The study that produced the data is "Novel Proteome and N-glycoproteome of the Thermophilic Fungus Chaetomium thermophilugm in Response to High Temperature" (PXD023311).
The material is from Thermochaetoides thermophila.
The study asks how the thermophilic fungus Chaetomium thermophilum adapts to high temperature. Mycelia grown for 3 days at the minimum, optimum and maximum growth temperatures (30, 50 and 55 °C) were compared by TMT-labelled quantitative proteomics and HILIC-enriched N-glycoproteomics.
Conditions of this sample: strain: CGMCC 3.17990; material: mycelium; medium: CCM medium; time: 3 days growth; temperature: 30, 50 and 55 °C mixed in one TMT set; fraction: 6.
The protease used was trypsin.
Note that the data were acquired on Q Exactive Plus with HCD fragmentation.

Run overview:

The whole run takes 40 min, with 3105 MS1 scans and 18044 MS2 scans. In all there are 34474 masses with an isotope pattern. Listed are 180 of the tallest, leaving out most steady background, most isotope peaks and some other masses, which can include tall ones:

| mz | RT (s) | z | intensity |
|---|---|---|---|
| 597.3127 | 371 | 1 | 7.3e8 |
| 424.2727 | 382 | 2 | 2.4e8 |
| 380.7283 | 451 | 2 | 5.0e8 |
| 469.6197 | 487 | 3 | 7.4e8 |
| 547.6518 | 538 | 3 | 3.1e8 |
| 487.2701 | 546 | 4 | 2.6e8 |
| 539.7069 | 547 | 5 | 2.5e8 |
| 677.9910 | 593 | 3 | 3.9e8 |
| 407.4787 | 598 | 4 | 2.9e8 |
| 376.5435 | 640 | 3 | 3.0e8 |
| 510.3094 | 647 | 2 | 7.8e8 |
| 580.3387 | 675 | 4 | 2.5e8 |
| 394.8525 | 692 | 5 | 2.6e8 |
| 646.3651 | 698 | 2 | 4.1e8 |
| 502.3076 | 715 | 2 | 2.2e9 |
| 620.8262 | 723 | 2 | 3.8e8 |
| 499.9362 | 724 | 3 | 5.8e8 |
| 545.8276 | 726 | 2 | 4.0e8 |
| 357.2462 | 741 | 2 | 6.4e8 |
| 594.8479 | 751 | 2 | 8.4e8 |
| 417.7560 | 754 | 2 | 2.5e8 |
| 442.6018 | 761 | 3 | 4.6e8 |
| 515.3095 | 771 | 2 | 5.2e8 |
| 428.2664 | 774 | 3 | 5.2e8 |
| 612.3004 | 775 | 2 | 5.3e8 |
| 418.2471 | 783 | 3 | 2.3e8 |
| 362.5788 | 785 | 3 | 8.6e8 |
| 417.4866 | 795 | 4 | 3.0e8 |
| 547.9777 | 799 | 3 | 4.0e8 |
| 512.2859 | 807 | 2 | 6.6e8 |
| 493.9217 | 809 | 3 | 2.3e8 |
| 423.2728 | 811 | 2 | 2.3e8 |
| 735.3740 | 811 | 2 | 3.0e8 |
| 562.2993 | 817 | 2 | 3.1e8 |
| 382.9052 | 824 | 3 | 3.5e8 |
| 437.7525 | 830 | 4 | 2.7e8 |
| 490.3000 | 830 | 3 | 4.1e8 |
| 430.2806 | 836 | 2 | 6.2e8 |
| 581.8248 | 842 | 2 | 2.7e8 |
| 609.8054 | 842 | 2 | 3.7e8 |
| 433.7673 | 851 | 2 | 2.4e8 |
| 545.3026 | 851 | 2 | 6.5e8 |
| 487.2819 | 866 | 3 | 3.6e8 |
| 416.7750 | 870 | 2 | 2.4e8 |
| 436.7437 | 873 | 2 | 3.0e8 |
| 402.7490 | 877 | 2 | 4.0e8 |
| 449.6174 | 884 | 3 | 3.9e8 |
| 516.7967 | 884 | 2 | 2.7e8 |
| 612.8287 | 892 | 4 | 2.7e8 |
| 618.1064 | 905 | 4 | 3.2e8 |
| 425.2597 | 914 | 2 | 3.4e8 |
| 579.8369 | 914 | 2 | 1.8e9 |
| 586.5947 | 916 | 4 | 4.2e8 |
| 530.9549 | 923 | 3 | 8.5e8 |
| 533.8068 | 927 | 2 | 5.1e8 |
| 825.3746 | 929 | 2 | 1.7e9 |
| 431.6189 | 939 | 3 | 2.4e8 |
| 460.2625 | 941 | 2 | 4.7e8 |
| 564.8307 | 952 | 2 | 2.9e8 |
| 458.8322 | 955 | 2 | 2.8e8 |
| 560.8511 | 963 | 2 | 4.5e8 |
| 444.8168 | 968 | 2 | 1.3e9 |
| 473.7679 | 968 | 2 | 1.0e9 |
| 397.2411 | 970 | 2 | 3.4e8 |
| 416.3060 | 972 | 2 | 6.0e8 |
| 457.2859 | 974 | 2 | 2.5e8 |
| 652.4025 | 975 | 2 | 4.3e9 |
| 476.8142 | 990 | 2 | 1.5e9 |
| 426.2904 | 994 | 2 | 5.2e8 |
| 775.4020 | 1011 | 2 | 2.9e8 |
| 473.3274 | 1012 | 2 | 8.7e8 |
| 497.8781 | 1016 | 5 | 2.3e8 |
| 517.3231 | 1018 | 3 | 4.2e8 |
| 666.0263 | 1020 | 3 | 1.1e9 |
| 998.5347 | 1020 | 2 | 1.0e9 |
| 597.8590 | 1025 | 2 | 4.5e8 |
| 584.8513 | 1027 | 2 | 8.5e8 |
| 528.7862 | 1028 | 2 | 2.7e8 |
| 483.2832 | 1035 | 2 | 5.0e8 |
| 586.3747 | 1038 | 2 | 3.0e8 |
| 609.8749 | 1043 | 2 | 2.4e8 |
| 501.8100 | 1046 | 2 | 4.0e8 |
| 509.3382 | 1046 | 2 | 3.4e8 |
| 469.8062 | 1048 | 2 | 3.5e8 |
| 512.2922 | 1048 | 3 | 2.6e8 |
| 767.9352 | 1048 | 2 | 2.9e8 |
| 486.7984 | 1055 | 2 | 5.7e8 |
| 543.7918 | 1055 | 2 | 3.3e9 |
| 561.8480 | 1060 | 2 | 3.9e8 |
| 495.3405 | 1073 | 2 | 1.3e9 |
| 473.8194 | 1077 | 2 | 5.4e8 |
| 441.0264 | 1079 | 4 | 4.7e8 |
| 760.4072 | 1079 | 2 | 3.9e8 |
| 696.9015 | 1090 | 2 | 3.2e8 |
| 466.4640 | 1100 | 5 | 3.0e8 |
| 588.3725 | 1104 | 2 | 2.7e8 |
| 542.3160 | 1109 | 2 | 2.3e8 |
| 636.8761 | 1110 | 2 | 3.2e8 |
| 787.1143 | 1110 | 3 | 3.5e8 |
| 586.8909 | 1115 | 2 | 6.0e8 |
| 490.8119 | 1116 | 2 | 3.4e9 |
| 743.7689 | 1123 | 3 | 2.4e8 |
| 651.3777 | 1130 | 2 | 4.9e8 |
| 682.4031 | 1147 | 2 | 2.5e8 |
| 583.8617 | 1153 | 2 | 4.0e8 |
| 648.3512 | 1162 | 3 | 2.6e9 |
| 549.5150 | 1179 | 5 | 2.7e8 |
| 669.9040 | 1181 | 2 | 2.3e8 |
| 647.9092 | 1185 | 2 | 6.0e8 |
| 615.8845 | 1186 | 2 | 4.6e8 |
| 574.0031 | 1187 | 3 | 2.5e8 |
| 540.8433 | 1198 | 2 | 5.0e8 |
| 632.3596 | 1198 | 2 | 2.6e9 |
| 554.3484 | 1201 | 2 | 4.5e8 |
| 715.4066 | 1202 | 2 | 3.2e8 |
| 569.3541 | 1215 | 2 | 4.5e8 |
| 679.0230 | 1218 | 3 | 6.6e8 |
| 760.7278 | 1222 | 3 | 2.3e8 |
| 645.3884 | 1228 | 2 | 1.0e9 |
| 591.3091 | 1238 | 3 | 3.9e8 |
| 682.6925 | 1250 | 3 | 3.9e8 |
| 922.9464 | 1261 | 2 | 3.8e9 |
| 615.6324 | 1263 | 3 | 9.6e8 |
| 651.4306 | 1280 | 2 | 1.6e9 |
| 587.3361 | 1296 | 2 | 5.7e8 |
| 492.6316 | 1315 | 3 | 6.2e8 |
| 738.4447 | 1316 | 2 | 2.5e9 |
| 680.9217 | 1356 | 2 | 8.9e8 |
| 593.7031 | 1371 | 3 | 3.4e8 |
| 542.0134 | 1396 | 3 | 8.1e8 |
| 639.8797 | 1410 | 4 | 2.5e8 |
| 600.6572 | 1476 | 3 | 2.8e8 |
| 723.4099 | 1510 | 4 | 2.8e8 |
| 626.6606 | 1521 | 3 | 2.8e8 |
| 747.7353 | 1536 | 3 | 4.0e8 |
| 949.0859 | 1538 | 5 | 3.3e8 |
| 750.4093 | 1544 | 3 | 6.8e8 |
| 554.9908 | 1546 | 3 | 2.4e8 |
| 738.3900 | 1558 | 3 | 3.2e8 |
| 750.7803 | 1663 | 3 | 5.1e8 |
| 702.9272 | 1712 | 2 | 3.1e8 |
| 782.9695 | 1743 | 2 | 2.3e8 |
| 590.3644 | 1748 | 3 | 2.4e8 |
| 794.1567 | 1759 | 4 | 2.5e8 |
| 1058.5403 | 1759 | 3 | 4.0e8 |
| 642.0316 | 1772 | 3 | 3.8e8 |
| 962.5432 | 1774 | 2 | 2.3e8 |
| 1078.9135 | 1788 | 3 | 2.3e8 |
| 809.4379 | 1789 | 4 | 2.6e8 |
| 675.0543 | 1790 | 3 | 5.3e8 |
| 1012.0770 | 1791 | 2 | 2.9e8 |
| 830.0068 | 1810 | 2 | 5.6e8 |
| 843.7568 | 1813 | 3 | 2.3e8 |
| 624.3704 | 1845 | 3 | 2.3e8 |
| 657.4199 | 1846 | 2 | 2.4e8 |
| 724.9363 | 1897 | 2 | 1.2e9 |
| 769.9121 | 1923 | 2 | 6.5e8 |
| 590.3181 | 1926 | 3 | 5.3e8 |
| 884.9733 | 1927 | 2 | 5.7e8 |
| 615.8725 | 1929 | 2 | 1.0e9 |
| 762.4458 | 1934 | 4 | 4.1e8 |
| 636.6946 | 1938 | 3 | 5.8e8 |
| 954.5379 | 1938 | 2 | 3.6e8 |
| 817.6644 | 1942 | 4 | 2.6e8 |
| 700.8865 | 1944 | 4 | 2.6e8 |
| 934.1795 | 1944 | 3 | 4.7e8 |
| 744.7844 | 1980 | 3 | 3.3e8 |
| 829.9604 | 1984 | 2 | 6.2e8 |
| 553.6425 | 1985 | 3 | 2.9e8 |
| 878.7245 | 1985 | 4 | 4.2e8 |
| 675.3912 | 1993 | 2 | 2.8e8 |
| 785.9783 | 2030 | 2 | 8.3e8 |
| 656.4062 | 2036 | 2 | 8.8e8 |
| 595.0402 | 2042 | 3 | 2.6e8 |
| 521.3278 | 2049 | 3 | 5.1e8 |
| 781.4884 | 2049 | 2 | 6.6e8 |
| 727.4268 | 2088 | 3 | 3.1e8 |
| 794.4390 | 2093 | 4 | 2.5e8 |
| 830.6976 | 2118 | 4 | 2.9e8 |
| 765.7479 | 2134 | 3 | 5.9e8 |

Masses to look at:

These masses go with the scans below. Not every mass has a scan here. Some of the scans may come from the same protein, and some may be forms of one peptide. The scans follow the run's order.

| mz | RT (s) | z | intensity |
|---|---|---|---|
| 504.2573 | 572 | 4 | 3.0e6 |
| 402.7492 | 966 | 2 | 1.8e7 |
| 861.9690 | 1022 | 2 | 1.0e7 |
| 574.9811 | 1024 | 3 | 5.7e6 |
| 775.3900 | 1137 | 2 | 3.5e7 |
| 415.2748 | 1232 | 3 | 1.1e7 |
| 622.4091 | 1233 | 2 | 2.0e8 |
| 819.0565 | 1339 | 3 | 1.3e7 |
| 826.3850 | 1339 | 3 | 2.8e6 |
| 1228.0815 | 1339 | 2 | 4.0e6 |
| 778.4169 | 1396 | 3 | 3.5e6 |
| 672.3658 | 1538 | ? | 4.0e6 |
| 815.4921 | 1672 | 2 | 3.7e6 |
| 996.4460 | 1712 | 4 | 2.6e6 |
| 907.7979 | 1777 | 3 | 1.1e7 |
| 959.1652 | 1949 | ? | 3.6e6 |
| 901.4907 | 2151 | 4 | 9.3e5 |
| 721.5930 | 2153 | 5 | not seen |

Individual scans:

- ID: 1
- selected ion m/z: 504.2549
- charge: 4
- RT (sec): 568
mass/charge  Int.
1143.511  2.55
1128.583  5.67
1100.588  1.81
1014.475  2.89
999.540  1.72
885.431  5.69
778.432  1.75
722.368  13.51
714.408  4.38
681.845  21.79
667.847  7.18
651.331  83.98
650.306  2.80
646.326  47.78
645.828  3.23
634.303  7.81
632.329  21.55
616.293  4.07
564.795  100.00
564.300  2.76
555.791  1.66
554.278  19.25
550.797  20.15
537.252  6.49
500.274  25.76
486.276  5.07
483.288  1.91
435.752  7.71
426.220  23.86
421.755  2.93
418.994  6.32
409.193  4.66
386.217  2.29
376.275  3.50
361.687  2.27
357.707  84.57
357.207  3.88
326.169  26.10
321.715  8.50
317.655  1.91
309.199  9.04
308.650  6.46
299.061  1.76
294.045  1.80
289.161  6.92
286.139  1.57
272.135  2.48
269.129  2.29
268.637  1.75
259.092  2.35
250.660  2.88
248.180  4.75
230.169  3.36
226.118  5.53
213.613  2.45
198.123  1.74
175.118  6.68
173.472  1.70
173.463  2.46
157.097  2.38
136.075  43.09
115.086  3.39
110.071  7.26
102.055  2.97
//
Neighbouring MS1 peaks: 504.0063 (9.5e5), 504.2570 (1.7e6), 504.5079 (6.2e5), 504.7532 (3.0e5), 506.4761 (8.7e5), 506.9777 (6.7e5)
Fragment annotation: -
Best candidate: unassigned

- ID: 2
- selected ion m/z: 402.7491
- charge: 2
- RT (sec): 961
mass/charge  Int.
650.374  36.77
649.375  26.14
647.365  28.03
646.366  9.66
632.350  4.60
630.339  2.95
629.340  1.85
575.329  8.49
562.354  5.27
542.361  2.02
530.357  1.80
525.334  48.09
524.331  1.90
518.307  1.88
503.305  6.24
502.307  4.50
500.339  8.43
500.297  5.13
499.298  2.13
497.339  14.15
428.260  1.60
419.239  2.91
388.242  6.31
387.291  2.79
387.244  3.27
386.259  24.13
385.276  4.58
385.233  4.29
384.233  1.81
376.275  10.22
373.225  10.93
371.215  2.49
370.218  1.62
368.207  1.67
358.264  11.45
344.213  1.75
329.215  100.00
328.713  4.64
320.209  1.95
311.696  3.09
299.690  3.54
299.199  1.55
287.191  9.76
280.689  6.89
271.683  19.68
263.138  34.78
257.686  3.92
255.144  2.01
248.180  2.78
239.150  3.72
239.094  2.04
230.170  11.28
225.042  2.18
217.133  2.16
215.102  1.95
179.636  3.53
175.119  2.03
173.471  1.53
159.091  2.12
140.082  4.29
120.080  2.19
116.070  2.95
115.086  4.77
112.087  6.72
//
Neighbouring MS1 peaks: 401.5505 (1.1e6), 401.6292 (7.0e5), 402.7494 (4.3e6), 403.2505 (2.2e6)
Fragment annotation: -
Best candidate: none found

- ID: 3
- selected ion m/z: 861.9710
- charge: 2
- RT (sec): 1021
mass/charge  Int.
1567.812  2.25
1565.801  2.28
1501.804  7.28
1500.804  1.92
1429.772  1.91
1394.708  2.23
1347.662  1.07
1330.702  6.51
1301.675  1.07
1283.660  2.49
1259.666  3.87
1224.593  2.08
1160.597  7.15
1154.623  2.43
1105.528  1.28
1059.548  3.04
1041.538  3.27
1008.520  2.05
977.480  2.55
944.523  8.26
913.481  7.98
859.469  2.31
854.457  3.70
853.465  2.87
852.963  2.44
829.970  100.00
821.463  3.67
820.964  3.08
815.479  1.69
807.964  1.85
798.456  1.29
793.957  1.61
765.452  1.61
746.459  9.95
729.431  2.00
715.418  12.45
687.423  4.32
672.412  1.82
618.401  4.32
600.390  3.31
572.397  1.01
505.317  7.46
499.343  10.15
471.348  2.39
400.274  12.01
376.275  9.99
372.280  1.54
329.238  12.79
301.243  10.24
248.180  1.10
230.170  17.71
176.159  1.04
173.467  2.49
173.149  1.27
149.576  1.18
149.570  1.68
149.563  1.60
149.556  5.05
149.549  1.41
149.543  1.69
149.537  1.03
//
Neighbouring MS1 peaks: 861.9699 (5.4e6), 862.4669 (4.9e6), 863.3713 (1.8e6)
Fragment annotation: [(376.275, "y1"), (505.317, "y2"), (618.401, "y3"), (746.459, "y4"), (1008.520, "y6"), (1224.593, "y8"), (1394.708, "y10"), (329.238, "b1"), (400.274, "b2"), (499.343, "b3"), (600.390, "b4"), (715.418, "b5"), (977.480, "b7"), (1105.528, "b8"), (1347.662, "b10"), (729.431, "y4-NH3"), (944.523, "y6-CH4SO"), (1059.548, "y7-CH4SO"), (1160.597, "y8-CH4SO"), (1259.666, "y9-CH4SO"), (1330.702, "y10-CH4SO"), (798.456, "b6-CH4SO"), (913.481, "b7-CH4SO"), (1041.538, "b8-CH4SO"), (1154.623, "b9-CH4SO"), (1283.660, "b10-CH4SO"), (301.243, "a1"), (372.280, "a2"), (471.348, "a3"), (572.397, "a4"), (687.423, "a5"), (829.970, "prec-CH4SO^2"), (852.963, "prec-H2O^2"), (230.170, "cleaved tag"), (853.465, "prec-H2O^2 isotope")]
Best candidate: [TMT6plex]-VAVTDM[Oxidation]DQIEK[TMT6plex]
Conf.: 99%
From: peptidylprolyl isomerase (CTHT_0030680, G0S447, Chaetomium thermophilum)

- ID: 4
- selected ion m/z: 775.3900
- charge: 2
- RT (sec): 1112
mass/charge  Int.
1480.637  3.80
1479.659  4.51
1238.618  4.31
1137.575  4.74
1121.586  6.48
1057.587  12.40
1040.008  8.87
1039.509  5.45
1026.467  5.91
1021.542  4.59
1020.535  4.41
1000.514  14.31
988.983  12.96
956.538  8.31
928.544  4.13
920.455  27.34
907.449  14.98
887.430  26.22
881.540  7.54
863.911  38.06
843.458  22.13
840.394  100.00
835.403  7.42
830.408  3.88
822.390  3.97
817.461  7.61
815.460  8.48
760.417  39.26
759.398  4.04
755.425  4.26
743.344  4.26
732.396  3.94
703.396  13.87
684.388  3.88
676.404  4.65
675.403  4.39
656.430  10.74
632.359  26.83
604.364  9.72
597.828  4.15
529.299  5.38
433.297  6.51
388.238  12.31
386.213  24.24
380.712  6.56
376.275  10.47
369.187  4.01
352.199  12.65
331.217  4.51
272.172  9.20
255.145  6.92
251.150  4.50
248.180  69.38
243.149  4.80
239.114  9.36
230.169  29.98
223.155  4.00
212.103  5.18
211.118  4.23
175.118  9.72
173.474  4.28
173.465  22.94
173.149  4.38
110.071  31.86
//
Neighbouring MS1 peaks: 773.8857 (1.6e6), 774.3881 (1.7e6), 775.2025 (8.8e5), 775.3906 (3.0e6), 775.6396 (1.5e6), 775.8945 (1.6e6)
Fragment annotation: -
Best candidate: not identified

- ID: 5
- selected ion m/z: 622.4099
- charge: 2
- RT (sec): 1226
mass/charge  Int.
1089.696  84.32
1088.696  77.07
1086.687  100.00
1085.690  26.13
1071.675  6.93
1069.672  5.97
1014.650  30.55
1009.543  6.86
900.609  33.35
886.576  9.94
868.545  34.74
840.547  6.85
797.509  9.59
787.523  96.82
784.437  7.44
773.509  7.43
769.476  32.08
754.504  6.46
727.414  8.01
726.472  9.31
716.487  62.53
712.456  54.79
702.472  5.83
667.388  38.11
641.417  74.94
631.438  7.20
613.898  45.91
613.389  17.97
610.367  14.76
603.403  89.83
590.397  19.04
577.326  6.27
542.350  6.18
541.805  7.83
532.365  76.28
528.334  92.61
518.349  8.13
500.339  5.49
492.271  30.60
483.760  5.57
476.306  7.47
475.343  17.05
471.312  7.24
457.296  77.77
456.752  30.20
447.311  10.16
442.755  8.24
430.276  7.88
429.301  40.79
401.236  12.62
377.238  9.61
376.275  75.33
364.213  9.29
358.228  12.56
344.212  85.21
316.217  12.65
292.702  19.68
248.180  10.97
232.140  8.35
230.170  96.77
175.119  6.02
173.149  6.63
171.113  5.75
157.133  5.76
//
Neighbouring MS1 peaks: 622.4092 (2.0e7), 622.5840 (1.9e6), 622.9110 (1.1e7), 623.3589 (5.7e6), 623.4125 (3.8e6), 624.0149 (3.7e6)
Fragment annotation: [(376.275, "y1"), (475.343, "y2"), (532.365, "y3"), (603.403, "y4"), (716.487, "y5"), (787.523, "y6"), (900.609, "y7"), (344.212, "b1"), (457.296, "b2"), (528.334, "b3"), (641.417, "b4"), (712.456, "b5"), (769.476, "b6"), (868.545, "b7"), (316.217, "a1"), (429.301, "a2"), (500.339, "a3"), (840.547, "a7"), (613.898, "prec-NH3^2"), (230.170, "cleaved tag")]
Best candidate: [TMT6plex]-NIALAGVK[TMT6plex]
Conf.: 99%
From: peptidylprolyl isomerase (CTHT_0030680, G0S447, Chaetomium thermophilum)

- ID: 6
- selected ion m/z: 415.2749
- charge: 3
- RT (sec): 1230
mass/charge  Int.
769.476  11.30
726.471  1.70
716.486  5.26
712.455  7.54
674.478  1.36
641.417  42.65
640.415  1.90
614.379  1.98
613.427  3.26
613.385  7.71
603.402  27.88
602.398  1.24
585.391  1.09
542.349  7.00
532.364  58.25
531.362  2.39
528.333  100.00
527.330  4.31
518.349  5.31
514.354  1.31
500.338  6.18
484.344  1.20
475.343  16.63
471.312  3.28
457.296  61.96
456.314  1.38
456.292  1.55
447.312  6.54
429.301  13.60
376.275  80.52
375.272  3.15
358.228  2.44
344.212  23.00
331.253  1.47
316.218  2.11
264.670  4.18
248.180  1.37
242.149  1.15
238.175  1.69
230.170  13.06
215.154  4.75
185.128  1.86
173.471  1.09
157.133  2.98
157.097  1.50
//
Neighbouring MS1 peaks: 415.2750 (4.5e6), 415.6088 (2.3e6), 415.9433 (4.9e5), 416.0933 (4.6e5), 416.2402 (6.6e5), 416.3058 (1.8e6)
The same neutral mass as scan 5, in a different charge state and at about the same time. Recurring here: scan 5's b4, b5, b6, y1, y2, y3, y4 and y5.
Fragment annotation: [(376.275, "y1"), (475.343, "y2"), (238.175, "y2^2"), (532.364, "y3"), (603.402, "y4"), (716.486, "y5"), (344.212, "b1"), (457.296, "b2"), (528.333, "b3"), (641.417, "b4"), (712.455, "b5"), (769.476, "b6"), (514.354, "y3-H2O"), (585.391, "y4-H2O"), (316.218, "a1"), (429.301, "a2"), (500.338, "a3"), (157.097, "int GV"), (157.133, "int IA-CO"), (185.128, "int IA"), (242.149, "int LAG"), (230.170, "cleaved tag")]
Best candidate: [TMT6plex]-NIALAGVK[TMT6plex]
Conf.: 99%
From: peptidylprolyl isomerase (CTHT_0030680, G0S447, Chaetomium thermophilum)

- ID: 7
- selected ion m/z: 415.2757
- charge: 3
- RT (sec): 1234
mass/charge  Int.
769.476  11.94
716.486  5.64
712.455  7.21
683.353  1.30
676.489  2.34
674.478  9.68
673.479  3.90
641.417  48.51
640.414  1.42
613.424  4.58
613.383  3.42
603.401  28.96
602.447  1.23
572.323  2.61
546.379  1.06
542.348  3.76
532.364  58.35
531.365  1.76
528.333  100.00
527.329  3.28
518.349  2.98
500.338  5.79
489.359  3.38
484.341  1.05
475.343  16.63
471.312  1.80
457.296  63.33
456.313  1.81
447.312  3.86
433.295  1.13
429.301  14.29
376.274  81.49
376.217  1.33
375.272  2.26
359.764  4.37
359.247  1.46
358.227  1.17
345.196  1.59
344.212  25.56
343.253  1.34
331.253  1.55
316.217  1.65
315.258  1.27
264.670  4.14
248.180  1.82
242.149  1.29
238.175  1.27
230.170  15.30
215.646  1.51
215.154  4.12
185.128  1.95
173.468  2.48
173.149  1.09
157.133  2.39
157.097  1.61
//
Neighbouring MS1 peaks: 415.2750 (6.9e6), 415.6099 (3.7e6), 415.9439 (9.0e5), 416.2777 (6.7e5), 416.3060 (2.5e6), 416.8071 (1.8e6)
Same neutral mass as scan 5, in a different charge state and at about the same time. The peaks in common include scan 5's b4, b5, b6, y1, y2, y3, y4 and y5.
Fragment annotation: [(376.274, "y1"), (475.343, "y2"), (238.175, "y2^2"), (532.364, "y3"), (603.401, "y4"), (716.486, "y5"), (344.212, "b1"), (457.296, "b2"), (528.333, "b3"), (641.417, "b4"), (712.455, "b5"), (769.476, "b6"), (359.247, "y1-NH3"), (316.217, "a1"), (429.301, "a2"), (500.338, "a3"), (613.424, "a4"), (157.097, "int GV"), (157.133, "int IA-CO"), (185.128, "int IA"), (242.149, "int LAG"), (230.170, "cleaved tag")]
Best candidate: [TMT6plex]-NIALAGVK[TMT6plex]
Conf.: 99%
From: peptidylprolyl isomerase (CTHT_0030680, G0S447, Chaetomium thermophilum)

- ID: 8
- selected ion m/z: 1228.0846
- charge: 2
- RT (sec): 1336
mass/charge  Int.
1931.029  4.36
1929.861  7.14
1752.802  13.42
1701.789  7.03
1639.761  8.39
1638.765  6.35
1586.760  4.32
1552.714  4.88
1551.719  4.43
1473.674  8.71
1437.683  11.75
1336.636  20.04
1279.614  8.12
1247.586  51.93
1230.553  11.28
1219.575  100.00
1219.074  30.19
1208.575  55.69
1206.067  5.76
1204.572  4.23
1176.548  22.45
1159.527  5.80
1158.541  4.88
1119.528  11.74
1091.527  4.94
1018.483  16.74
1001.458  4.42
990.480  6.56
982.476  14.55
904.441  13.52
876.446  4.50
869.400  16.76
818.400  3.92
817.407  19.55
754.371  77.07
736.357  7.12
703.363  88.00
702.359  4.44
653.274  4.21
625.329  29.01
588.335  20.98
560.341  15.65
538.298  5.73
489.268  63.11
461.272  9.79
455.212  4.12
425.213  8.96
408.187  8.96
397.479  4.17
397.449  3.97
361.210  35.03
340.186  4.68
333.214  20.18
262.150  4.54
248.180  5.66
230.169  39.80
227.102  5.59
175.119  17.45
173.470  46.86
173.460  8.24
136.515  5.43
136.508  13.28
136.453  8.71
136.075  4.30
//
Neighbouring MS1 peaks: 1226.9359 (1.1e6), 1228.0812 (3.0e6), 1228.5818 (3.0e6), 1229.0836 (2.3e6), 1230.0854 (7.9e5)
Fragment annotation: [(175.119, "y1"), (262.150, "y2"), (425.213, "y3"), (538.298, "y4"), (625.329, "y5"), (754.371, "y6"), (869.400, "y7"), (982.476, "y8"), (1208.575, "y10"), (1279.614, "y11"), (1336.636, "y12"), (1437.683, "y13"), (1551.719, "y14"), (1638.765, "y15"), (1752.802, "y16"), (361.210, "b1"), (489.268, "b2"), (588.335, "b3"), (703.363, "b4"), (817.407, "b5"), (904.441, "b6"), (1018.483, "b7"), (1119.528, "b8"), (1176.548, "b9"), (1247.586, "b10"), (1473.674, "b12"), (1586.760, "b13"), (1701.789, "b14"), (408.187, "y3-NH3"), (736.357, "y6-H2O"), (1001.458, "b7-NH3"), (1158.541, "b9-H2O"), (1159.527, "b9-NH3"), (1230.553, "b10-NH3"), (333.214, "a1"), (461.272, "a2"), (560.341, "a3"), (876.446, "a6"), (990.480, "a7"), (1091.527, "a8"), (1219.074, "prec-H2O^2"), (1219.575, "prec-NH3^2"), (227.102, "int PE"), (340.186, "int PEI"), (455.212, "int PEID"), (136.075, "imm(Y)"), (230.169, "cleaved tag"), (1552.714, "y14 isotope"), (1639.761, "y15 isotope")]
Best candidate: [TMT6plex]-MQVDNSNTGAPEIDESLYSR
Conf.: 99%
From: peptidylprolyl isomerase (CTHT_0030680, G0S447, Chaetomium thermophilum)

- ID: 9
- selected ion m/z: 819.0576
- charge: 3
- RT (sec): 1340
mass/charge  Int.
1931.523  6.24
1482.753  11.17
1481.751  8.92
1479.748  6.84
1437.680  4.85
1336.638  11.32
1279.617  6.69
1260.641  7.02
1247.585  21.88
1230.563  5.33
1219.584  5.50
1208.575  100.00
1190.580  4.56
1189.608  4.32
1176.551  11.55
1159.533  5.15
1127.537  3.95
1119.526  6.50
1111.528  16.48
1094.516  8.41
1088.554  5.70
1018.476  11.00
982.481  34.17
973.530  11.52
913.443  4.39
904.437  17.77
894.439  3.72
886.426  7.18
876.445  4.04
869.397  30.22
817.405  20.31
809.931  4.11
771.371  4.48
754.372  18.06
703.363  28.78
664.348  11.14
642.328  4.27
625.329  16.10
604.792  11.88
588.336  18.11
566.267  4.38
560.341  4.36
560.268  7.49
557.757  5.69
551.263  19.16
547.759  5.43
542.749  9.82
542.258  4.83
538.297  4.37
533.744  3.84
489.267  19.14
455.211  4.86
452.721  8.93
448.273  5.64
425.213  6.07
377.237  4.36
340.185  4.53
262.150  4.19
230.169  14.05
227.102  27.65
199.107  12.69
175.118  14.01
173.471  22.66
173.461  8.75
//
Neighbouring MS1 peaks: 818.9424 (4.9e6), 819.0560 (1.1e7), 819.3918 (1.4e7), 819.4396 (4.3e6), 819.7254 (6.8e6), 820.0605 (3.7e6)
Same neutral mass as scan 8, at another charge and at about the same time. Shared peaks include scan 8's y5, y6, y7, y8, y10, y11, y12 and y13.
Fragment annotation: [(175.118, "y1"), (262.150, "y2"), (425.213, "y3"), (538.297, "y4"), (625.329, "y5"), (754.372, "y6"), (869.397, "y7"), (982.481, "y8"), (1111.528, "y9"), (1208.575, "y10"), (604.792, "y10^2"), (1279.617, "y11"), (1336.638, "y12"), (1437.680, "y13"), (489.267, "b2"), (588.336, "b3"), (703.363, "b4"), (817.405, "b5"), (904.437, "b6"), (1018.476, "b7"), (1119.526, "b8"), (1176.551, "b9"), (1247.585, "b10"), (886.426, "b6-H2O"), (1230.563, "b10-NH3"), (560.341, "a3"), (876.445, "a6"), (1219.584, "a10"), (199.107, "int PE-CO"), (227.102, "int PE"), (340.185, "int PEI"), (455.211, "int PEID"), (230.169, "cleaved tag")]
Best candidate: [TMT6plex]-MQVDNSNTGAPEIDESLYSR
Conf.: 99%
From: peptidylprolyl isomerase (CTHT_0030680, G0S447, Chaetomium thermophilum)
Probable co-eluting peptide: [TMT6plex]-FATDTEAEVAVVR, charge 2, m/z 818.94; its peaks: b2 448.273, b4 664.348, b6 894.439, y9 973.530, y10 1088.554, b8 1094.516, y11 1189.608, y12 1260.641

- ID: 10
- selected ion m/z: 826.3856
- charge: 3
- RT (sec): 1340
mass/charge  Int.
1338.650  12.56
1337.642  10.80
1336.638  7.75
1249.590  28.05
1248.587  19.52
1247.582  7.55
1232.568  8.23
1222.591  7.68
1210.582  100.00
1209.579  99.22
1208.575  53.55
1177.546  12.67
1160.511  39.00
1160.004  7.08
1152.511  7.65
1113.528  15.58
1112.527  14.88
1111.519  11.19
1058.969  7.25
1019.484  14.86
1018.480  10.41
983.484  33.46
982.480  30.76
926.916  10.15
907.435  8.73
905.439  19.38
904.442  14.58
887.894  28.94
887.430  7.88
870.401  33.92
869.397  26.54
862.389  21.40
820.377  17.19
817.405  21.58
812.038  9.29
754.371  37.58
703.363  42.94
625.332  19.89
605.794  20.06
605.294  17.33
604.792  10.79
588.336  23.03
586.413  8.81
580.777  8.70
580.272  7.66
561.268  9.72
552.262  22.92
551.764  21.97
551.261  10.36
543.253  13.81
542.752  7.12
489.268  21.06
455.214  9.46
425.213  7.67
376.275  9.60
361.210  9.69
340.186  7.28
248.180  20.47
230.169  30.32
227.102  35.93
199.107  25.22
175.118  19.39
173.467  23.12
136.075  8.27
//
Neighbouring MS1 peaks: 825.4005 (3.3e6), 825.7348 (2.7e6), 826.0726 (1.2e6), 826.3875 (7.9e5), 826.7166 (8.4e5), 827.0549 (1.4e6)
Fragment annotation: -
Best candidate: unknown

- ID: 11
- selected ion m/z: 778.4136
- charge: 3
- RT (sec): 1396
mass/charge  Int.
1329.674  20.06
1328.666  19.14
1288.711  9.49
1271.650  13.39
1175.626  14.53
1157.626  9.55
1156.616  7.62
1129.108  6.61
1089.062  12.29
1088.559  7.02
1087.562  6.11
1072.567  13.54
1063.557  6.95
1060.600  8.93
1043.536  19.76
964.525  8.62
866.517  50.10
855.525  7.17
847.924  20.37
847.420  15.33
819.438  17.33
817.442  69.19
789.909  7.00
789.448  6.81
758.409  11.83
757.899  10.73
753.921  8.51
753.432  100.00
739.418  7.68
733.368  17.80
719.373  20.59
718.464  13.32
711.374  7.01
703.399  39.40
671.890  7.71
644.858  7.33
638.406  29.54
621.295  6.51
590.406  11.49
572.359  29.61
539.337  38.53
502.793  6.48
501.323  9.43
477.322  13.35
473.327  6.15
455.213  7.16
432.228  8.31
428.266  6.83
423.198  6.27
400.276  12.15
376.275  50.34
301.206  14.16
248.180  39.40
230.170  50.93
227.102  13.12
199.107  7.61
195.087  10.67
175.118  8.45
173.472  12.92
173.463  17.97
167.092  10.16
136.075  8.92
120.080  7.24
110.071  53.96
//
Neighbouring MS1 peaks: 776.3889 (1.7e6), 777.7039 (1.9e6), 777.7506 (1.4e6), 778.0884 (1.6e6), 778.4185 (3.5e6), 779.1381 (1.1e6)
Fragment annotation: [(376.275, "y1"), (539.337, "y2"), (638.406, "y3"), (753.432, "y4"), (866.517, "y5"), (1060.600, "y7"), (1175.626, "y8"), (1288.711, "y9"), (644.858, "y9^2"), (757.899, "y11^2"), (301.206, "b1"), (400.276, "b2"), (501.323, "b3"), (572.359, "b4"), (703.399, "b5"), (817.442, "b6"), (1043.536, "b8"), (1156.616, "b9"), (1271.650, "b10"), (1328.666, "b11"), (733.368, "b12^2"), (789.909, "b13^2"), (847.420, "b14^2"), (473.327, "a3"), (789.448, "a6"), (167.092, "int GH-CO"), (195.087, "int GH"), (199.107, "int PE-CO"), (227.102, "int PE"), (423.198, "int LDGH"), (455.213, "int PELD"), (110.071, "imm(H)"), (136.075, "imm(Y)"), (230.170, "cleaved tag"), (847.924, "b14^2 isotope"), (1157.626, "b9 isotope"), (1329.674, "b11 isotope")]
Best candidate: [TMT6plex]-AVTAMNPELDGHIDVYK[TMT6plex] at M+2
Conf.: 90%
From: peptidylprolyl isomerase (CTHT_0030680, G0S447, Chaetomium thermophilum)

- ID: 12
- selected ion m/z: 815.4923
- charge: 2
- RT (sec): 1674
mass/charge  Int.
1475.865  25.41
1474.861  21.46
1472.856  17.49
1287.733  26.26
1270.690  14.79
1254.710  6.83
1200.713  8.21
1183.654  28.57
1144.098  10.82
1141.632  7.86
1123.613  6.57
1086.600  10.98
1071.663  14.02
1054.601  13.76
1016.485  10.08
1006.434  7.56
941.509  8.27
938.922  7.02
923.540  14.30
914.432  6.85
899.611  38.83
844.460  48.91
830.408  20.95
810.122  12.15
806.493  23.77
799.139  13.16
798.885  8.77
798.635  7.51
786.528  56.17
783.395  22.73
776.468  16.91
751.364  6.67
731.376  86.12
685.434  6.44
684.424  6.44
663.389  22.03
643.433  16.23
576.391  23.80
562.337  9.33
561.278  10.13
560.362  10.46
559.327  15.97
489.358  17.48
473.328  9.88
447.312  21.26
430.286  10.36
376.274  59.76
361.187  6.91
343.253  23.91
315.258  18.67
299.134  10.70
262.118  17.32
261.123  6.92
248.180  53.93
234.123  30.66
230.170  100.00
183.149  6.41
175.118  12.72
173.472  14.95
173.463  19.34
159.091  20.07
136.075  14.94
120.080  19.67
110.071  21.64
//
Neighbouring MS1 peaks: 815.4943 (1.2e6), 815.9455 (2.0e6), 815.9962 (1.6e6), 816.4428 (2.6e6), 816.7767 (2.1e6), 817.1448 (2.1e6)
Fragment annotation: [(376.274, "y1"), (489.358, "y2"), (576.391, "y3"), (786.528, "y5"), (899.611, "y6"), (1071.663, "y8"), (1200.713, "y9"), (1287.733, "y10"), (343.253, "b1"), (430.286, "b2"), (559.327, "b3"), (731.376, "b5"), (844.460, "b6"), (941.509, "b7"), (1054.601, "b8"), (1141.632, "b9"), (1254.710, "b10"), (1123.613, "b9-H2O"), (315.258, "a1"), (806.493, "prec-H2O^2"), (230.170, "cleaved tag")]
Best candidate: [TMT6plex]-ISEGDLPISLK[TMT6plex]
Conf.: 99%
From: peptidylprolyl isomerase (CTHT_0030680, G0S447, Chaetomium thermophilum)

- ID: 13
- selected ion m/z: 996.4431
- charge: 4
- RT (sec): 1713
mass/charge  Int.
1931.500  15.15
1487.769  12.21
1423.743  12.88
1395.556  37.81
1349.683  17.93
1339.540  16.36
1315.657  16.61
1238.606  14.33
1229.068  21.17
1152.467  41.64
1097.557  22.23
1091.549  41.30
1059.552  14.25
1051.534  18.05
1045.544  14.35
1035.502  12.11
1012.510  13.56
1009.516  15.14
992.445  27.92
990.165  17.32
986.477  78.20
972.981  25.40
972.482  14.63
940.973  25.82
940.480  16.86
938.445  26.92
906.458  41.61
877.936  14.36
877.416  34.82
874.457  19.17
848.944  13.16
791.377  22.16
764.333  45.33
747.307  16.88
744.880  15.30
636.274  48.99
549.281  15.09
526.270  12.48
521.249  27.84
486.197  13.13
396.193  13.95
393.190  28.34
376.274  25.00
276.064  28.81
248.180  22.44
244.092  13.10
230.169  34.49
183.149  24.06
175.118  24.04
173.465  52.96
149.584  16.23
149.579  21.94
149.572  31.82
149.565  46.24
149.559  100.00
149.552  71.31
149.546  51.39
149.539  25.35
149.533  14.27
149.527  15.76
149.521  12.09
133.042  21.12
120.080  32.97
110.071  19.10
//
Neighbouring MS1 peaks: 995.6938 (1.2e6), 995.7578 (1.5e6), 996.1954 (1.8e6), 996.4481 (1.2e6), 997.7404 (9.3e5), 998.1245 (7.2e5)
Fragment annotation: [(175.118, "y1"), (393.190, "y3"), (521.249, "y4"), (636.274, "y5"), (764.333, "y6"), (877.416, "y7"), (992.445, "y8"), (1152.467, "y9"), (1395.556, "y12"), (791.377, "b5"), (938.445, "b6"), (1051.534, "b7"), (1349.683, "b10"), (848.944, "b13^2"), (906.458, "b14^2"), (986.477, "b15^2"), (1091.549, "b17^2"), (1229.068, "b19^2"), (747.307, "y6-NH3"), (244.092, "int GGE"), (486.197, "int PLDC[Carbamidomethyl]"), (110.071, "imm(H)"), (120.080, "imm(F)"), (133.042, "imm(C(cam))"), (230.169, "cleaved tag")]
Best candidate: [TMT6plex]-EGVM[Oxidation]EFLLANHPLDC[Carbamidomethyl]PIC[Carbamidomethyl]DQGGEC[Carbamidomethyl]DLQDQSMR at M+3
Conf.: 90%
Close rivals: [TMT6plex]-EGVM[Oxidation]EFLLANHPLDC[Carbamidomethyl]PIC[Carbamidomethyl]DQ[Deamidated]GGEC[Carbamidomethyl]DLQDQSMR at M+2, 10%
From: NADH-ubiquinone oxidoreductase 78 kDa subunit, mitochondrial (CTHT_0005960, G0RYA1, Chaetomium thermophilum)

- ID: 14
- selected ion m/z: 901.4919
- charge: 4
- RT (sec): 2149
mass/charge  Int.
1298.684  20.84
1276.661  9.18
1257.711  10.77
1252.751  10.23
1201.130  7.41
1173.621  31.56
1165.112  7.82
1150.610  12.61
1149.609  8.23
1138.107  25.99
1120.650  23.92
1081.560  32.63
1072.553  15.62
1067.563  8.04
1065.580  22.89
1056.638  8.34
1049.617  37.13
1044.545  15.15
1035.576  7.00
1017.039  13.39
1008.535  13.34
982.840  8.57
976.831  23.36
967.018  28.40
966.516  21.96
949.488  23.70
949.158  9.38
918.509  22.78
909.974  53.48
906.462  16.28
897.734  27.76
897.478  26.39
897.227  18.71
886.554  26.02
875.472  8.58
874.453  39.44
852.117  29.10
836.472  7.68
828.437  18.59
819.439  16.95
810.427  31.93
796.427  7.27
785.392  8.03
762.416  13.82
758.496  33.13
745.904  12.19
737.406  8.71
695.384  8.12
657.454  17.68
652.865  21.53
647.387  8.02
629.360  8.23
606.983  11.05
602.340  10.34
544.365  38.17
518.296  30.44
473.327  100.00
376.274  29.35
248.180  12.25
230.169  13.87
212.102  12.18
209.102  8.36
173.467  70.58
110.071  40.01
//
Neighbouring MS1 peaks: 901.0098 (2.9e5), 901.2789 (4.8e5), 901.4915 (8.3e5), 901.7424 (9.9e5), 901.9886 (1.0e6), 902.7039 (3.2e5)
Fragment annotation: [(376.274, "y1"), (473.327, "y2"), (544.365, "y3"), (657.454, "y4"), (758.496, "y5"), (886.554, "y6"), (1049.617, "y7"), (1120.650, "y8"), (1257.711, "y9"), (629.360, "y9^2"), (836.472, "y13^2"), (1035.576, "b5"), (518.296, "b5^2"), (602.340, "b7^2"), (652.865, "b8^2"), (745.904, "b9^2"), (810.427, "b10^2"), (874.453, "b11^2"), (909.974, "b12^2"), (966.516, "b13^2"), (1017.039, "b14^2"), (1081.560, "b15^2"), (1138.107, "b16^2"), (1173.621, "b17^2"), (828.437, "b18^3"), (852.117, "b19^3"), (906.462, "b20^3"), (949.158, "b21^3"), (982.840, "b22^3"), (1072.553, "b15-H2O^2"), (1165.112, "b17-NH3^2"), (897.227, "prec-NH3^4"), (209.102, "int AH"), (110.071, "imm(H)"), (230.169, "cleaved tag"), (897.478, "prec-NH3^4 isotope"), (897.734, "prec-NH3^4 2nd isotope"), (949.488, "b21^3 isotope"), (967.018, "b13^2 isotope")]
Best candidate: [TMT6plex]-DGK[TMT6plex]FEPATWEQALTEIAHAYQTLAPK[TMT6plex]
Conf.: 99%
From: NADH-ubiquinone oxidoreductase 78 kDa subunit, mitochondrial (CTHT_0005960, G0RYA1, Chaetomium thermophilum)

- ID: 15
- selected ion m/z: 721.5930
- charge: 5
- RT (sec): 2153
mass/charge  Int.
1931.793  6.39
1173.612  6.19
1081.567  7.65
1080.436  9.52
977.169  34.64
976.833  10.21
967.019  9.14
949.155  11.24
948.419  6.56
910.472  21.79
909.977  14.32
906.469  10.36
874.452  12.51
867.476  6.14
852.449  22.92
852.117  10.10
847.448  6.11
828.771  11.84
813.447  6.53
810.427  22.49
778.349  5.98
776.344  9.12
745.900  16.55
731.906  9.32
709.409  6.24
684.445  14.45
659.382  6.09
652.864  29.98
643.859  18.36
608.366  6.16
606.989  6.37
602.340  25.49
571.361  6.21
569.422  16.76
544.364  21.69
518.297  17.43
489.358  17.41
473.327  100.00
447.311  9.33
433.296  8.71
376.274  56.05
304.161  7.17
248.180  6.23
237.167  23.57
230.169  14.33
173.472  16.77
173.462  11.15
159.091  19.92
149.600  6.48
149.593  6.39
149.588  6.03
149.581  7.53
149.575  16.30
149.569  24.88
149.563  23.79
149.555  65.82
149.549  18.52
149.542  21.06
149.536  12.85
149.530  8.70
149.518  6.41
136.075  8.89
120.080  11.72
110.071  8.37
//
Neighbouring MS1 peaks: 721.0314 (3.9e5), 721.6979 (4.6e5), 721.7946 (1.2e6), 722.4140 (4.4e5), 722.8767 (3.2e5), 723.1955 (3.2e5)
Fragment annotation: [(376.274, "y1"), (473.327, "y2"), (237.167, "y2^2"), (544.364, "y3"), (518.297, "b5^2"), (602.340, "b7^2"), (652.864, "b8^2"), (745.900, "b9^2"), (810.427, "b10^2"), (874.452, "b11^2"), (909.977, "b12^2"), (1081.567, "b15^2"), (1173.612, "b17^2"), (852.117, "b19^3"), (906.469, "b20^3"), (949.155, "b21^3"), (643.859, "b8-H2O^2"), (110.071, "imm(H)"), (120.080, "imm(F)"), (136.075, "imm(Y)"), (159.091, "imm(W)"), (230.169, "cleaved tag"), (852.449, "b19^3 isotope"), (910.472, "b12^2 isotope")]
Best candidate: [TMT6plex]-DGK[TMT6plex]FEPATWEQALTEIAHAYQTLAPK[TMT6plex] at M+1
Conf.: 95%
From: NADH-ubiquinone oxidoreductase 78 kDa subunit, mitochondrial (CTHT_0005960, G0RYA1, Chaetomium thermophilum)

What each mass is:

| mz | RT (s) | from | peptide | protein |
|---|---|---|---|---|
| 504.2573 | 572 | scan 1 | unknown | - |
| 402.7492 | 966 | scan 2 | unknown | - |
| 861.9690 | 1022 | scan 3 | [TMT6plex]-VAVTDM[Oxidation]DQIEK[TMT6plex] | peptidylprolyl isomerase (G0S447) |
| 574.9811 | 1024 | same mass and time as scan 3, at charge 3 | [TMT6plex]-VAVTDM[Oxidation]DQIEK[TMT6plex] | peptidylprolyl isomerase (G0S447) |
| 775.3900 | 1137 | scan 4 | unknown | - |
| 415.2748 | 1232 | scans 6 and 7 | [TMT6plex]-NIALAGVK[TMT6plex] | peptidylprolyl isomerase (G0S447) |
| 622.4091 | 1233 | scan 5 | [TMT6plex]-NIALAGVK[TMT6plex] | peptidylprolyl isomerase (G0S447) |
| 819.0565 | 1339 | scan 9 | [TMT6plex]-MQVDNSNTGAPEIDESLYSR | peptidylprolyl isomerase (G0S447) |
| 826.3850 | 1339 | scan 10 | unknown | - |
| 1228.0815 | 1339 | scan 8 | [TMT6plex]-MQVDNSNTGAPEIDESLYSR | peptidylprolyl isomerase (G0S447) |
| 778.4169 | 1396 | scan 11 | [TMT6plex]-AVTAMNPELDGHIDVYK[TMT6plex] at M+2 | peptidylprolyl isomerase (G0S447) |
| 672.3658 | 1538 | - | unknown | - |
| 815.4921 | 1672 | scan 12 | [TMT6plex]-ISEGDLPISLK[TMT6plex] | peptidylprolyl isomerase (G0S447) |
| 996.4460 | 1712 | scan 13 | [TMT6plex]-EGVM[Oxidation]EFLLANHPLDC[Carbamidomethyl]PIC[Carbamidomethyl]DQGGEC[Carbamidomethyl]DLQDQSMR at M+3 | NADH-ubiquinone oxidoreductase 78 kDa subunit, mitochondrial (G0RYA1) |
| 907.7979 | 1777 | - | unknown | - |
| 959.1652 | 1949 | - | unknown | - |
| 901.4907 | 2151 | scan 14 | [TMT6plex]-DGK[TMT6plex]FEPATWEQALTEIAHAYQTLAPK[TMT6plex] | NADH-ubiquinone oxidoreductase 78 kDa subunit, mitochondrial (G0RYA1) |
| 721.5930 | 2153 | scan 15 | [TMT6plex]-DGK[TMT6plex]FEPATWEQALTEIAHAYQTLAPK[TMT6plex] at M+1 | NADH-ubiquinone oxidoreductase 78 kDa subunit, mitochondrial (G0RYA1) |

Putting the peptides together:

- Scans 3, 5, 6, 7, 8, 9, 11 and 12: 5 peptides of peptidylprolyl isomerase (CTHT_0030680, G0S447, Chaetomium thermophilum). These scans cover residues 134-144, 161-180, 213-220, 620-630 and 655-671 of its 1181 residues.
- Scans 13, 14 and 15: 2 peptides of NADH-ubiquinone oxidoreductase 78 kDa subunit, mitochondrial (CTHT_0005960, G0RYA1, Chaetomium thermophilum). These scans cover residues 124-155 and 322-347 of its 750 residues.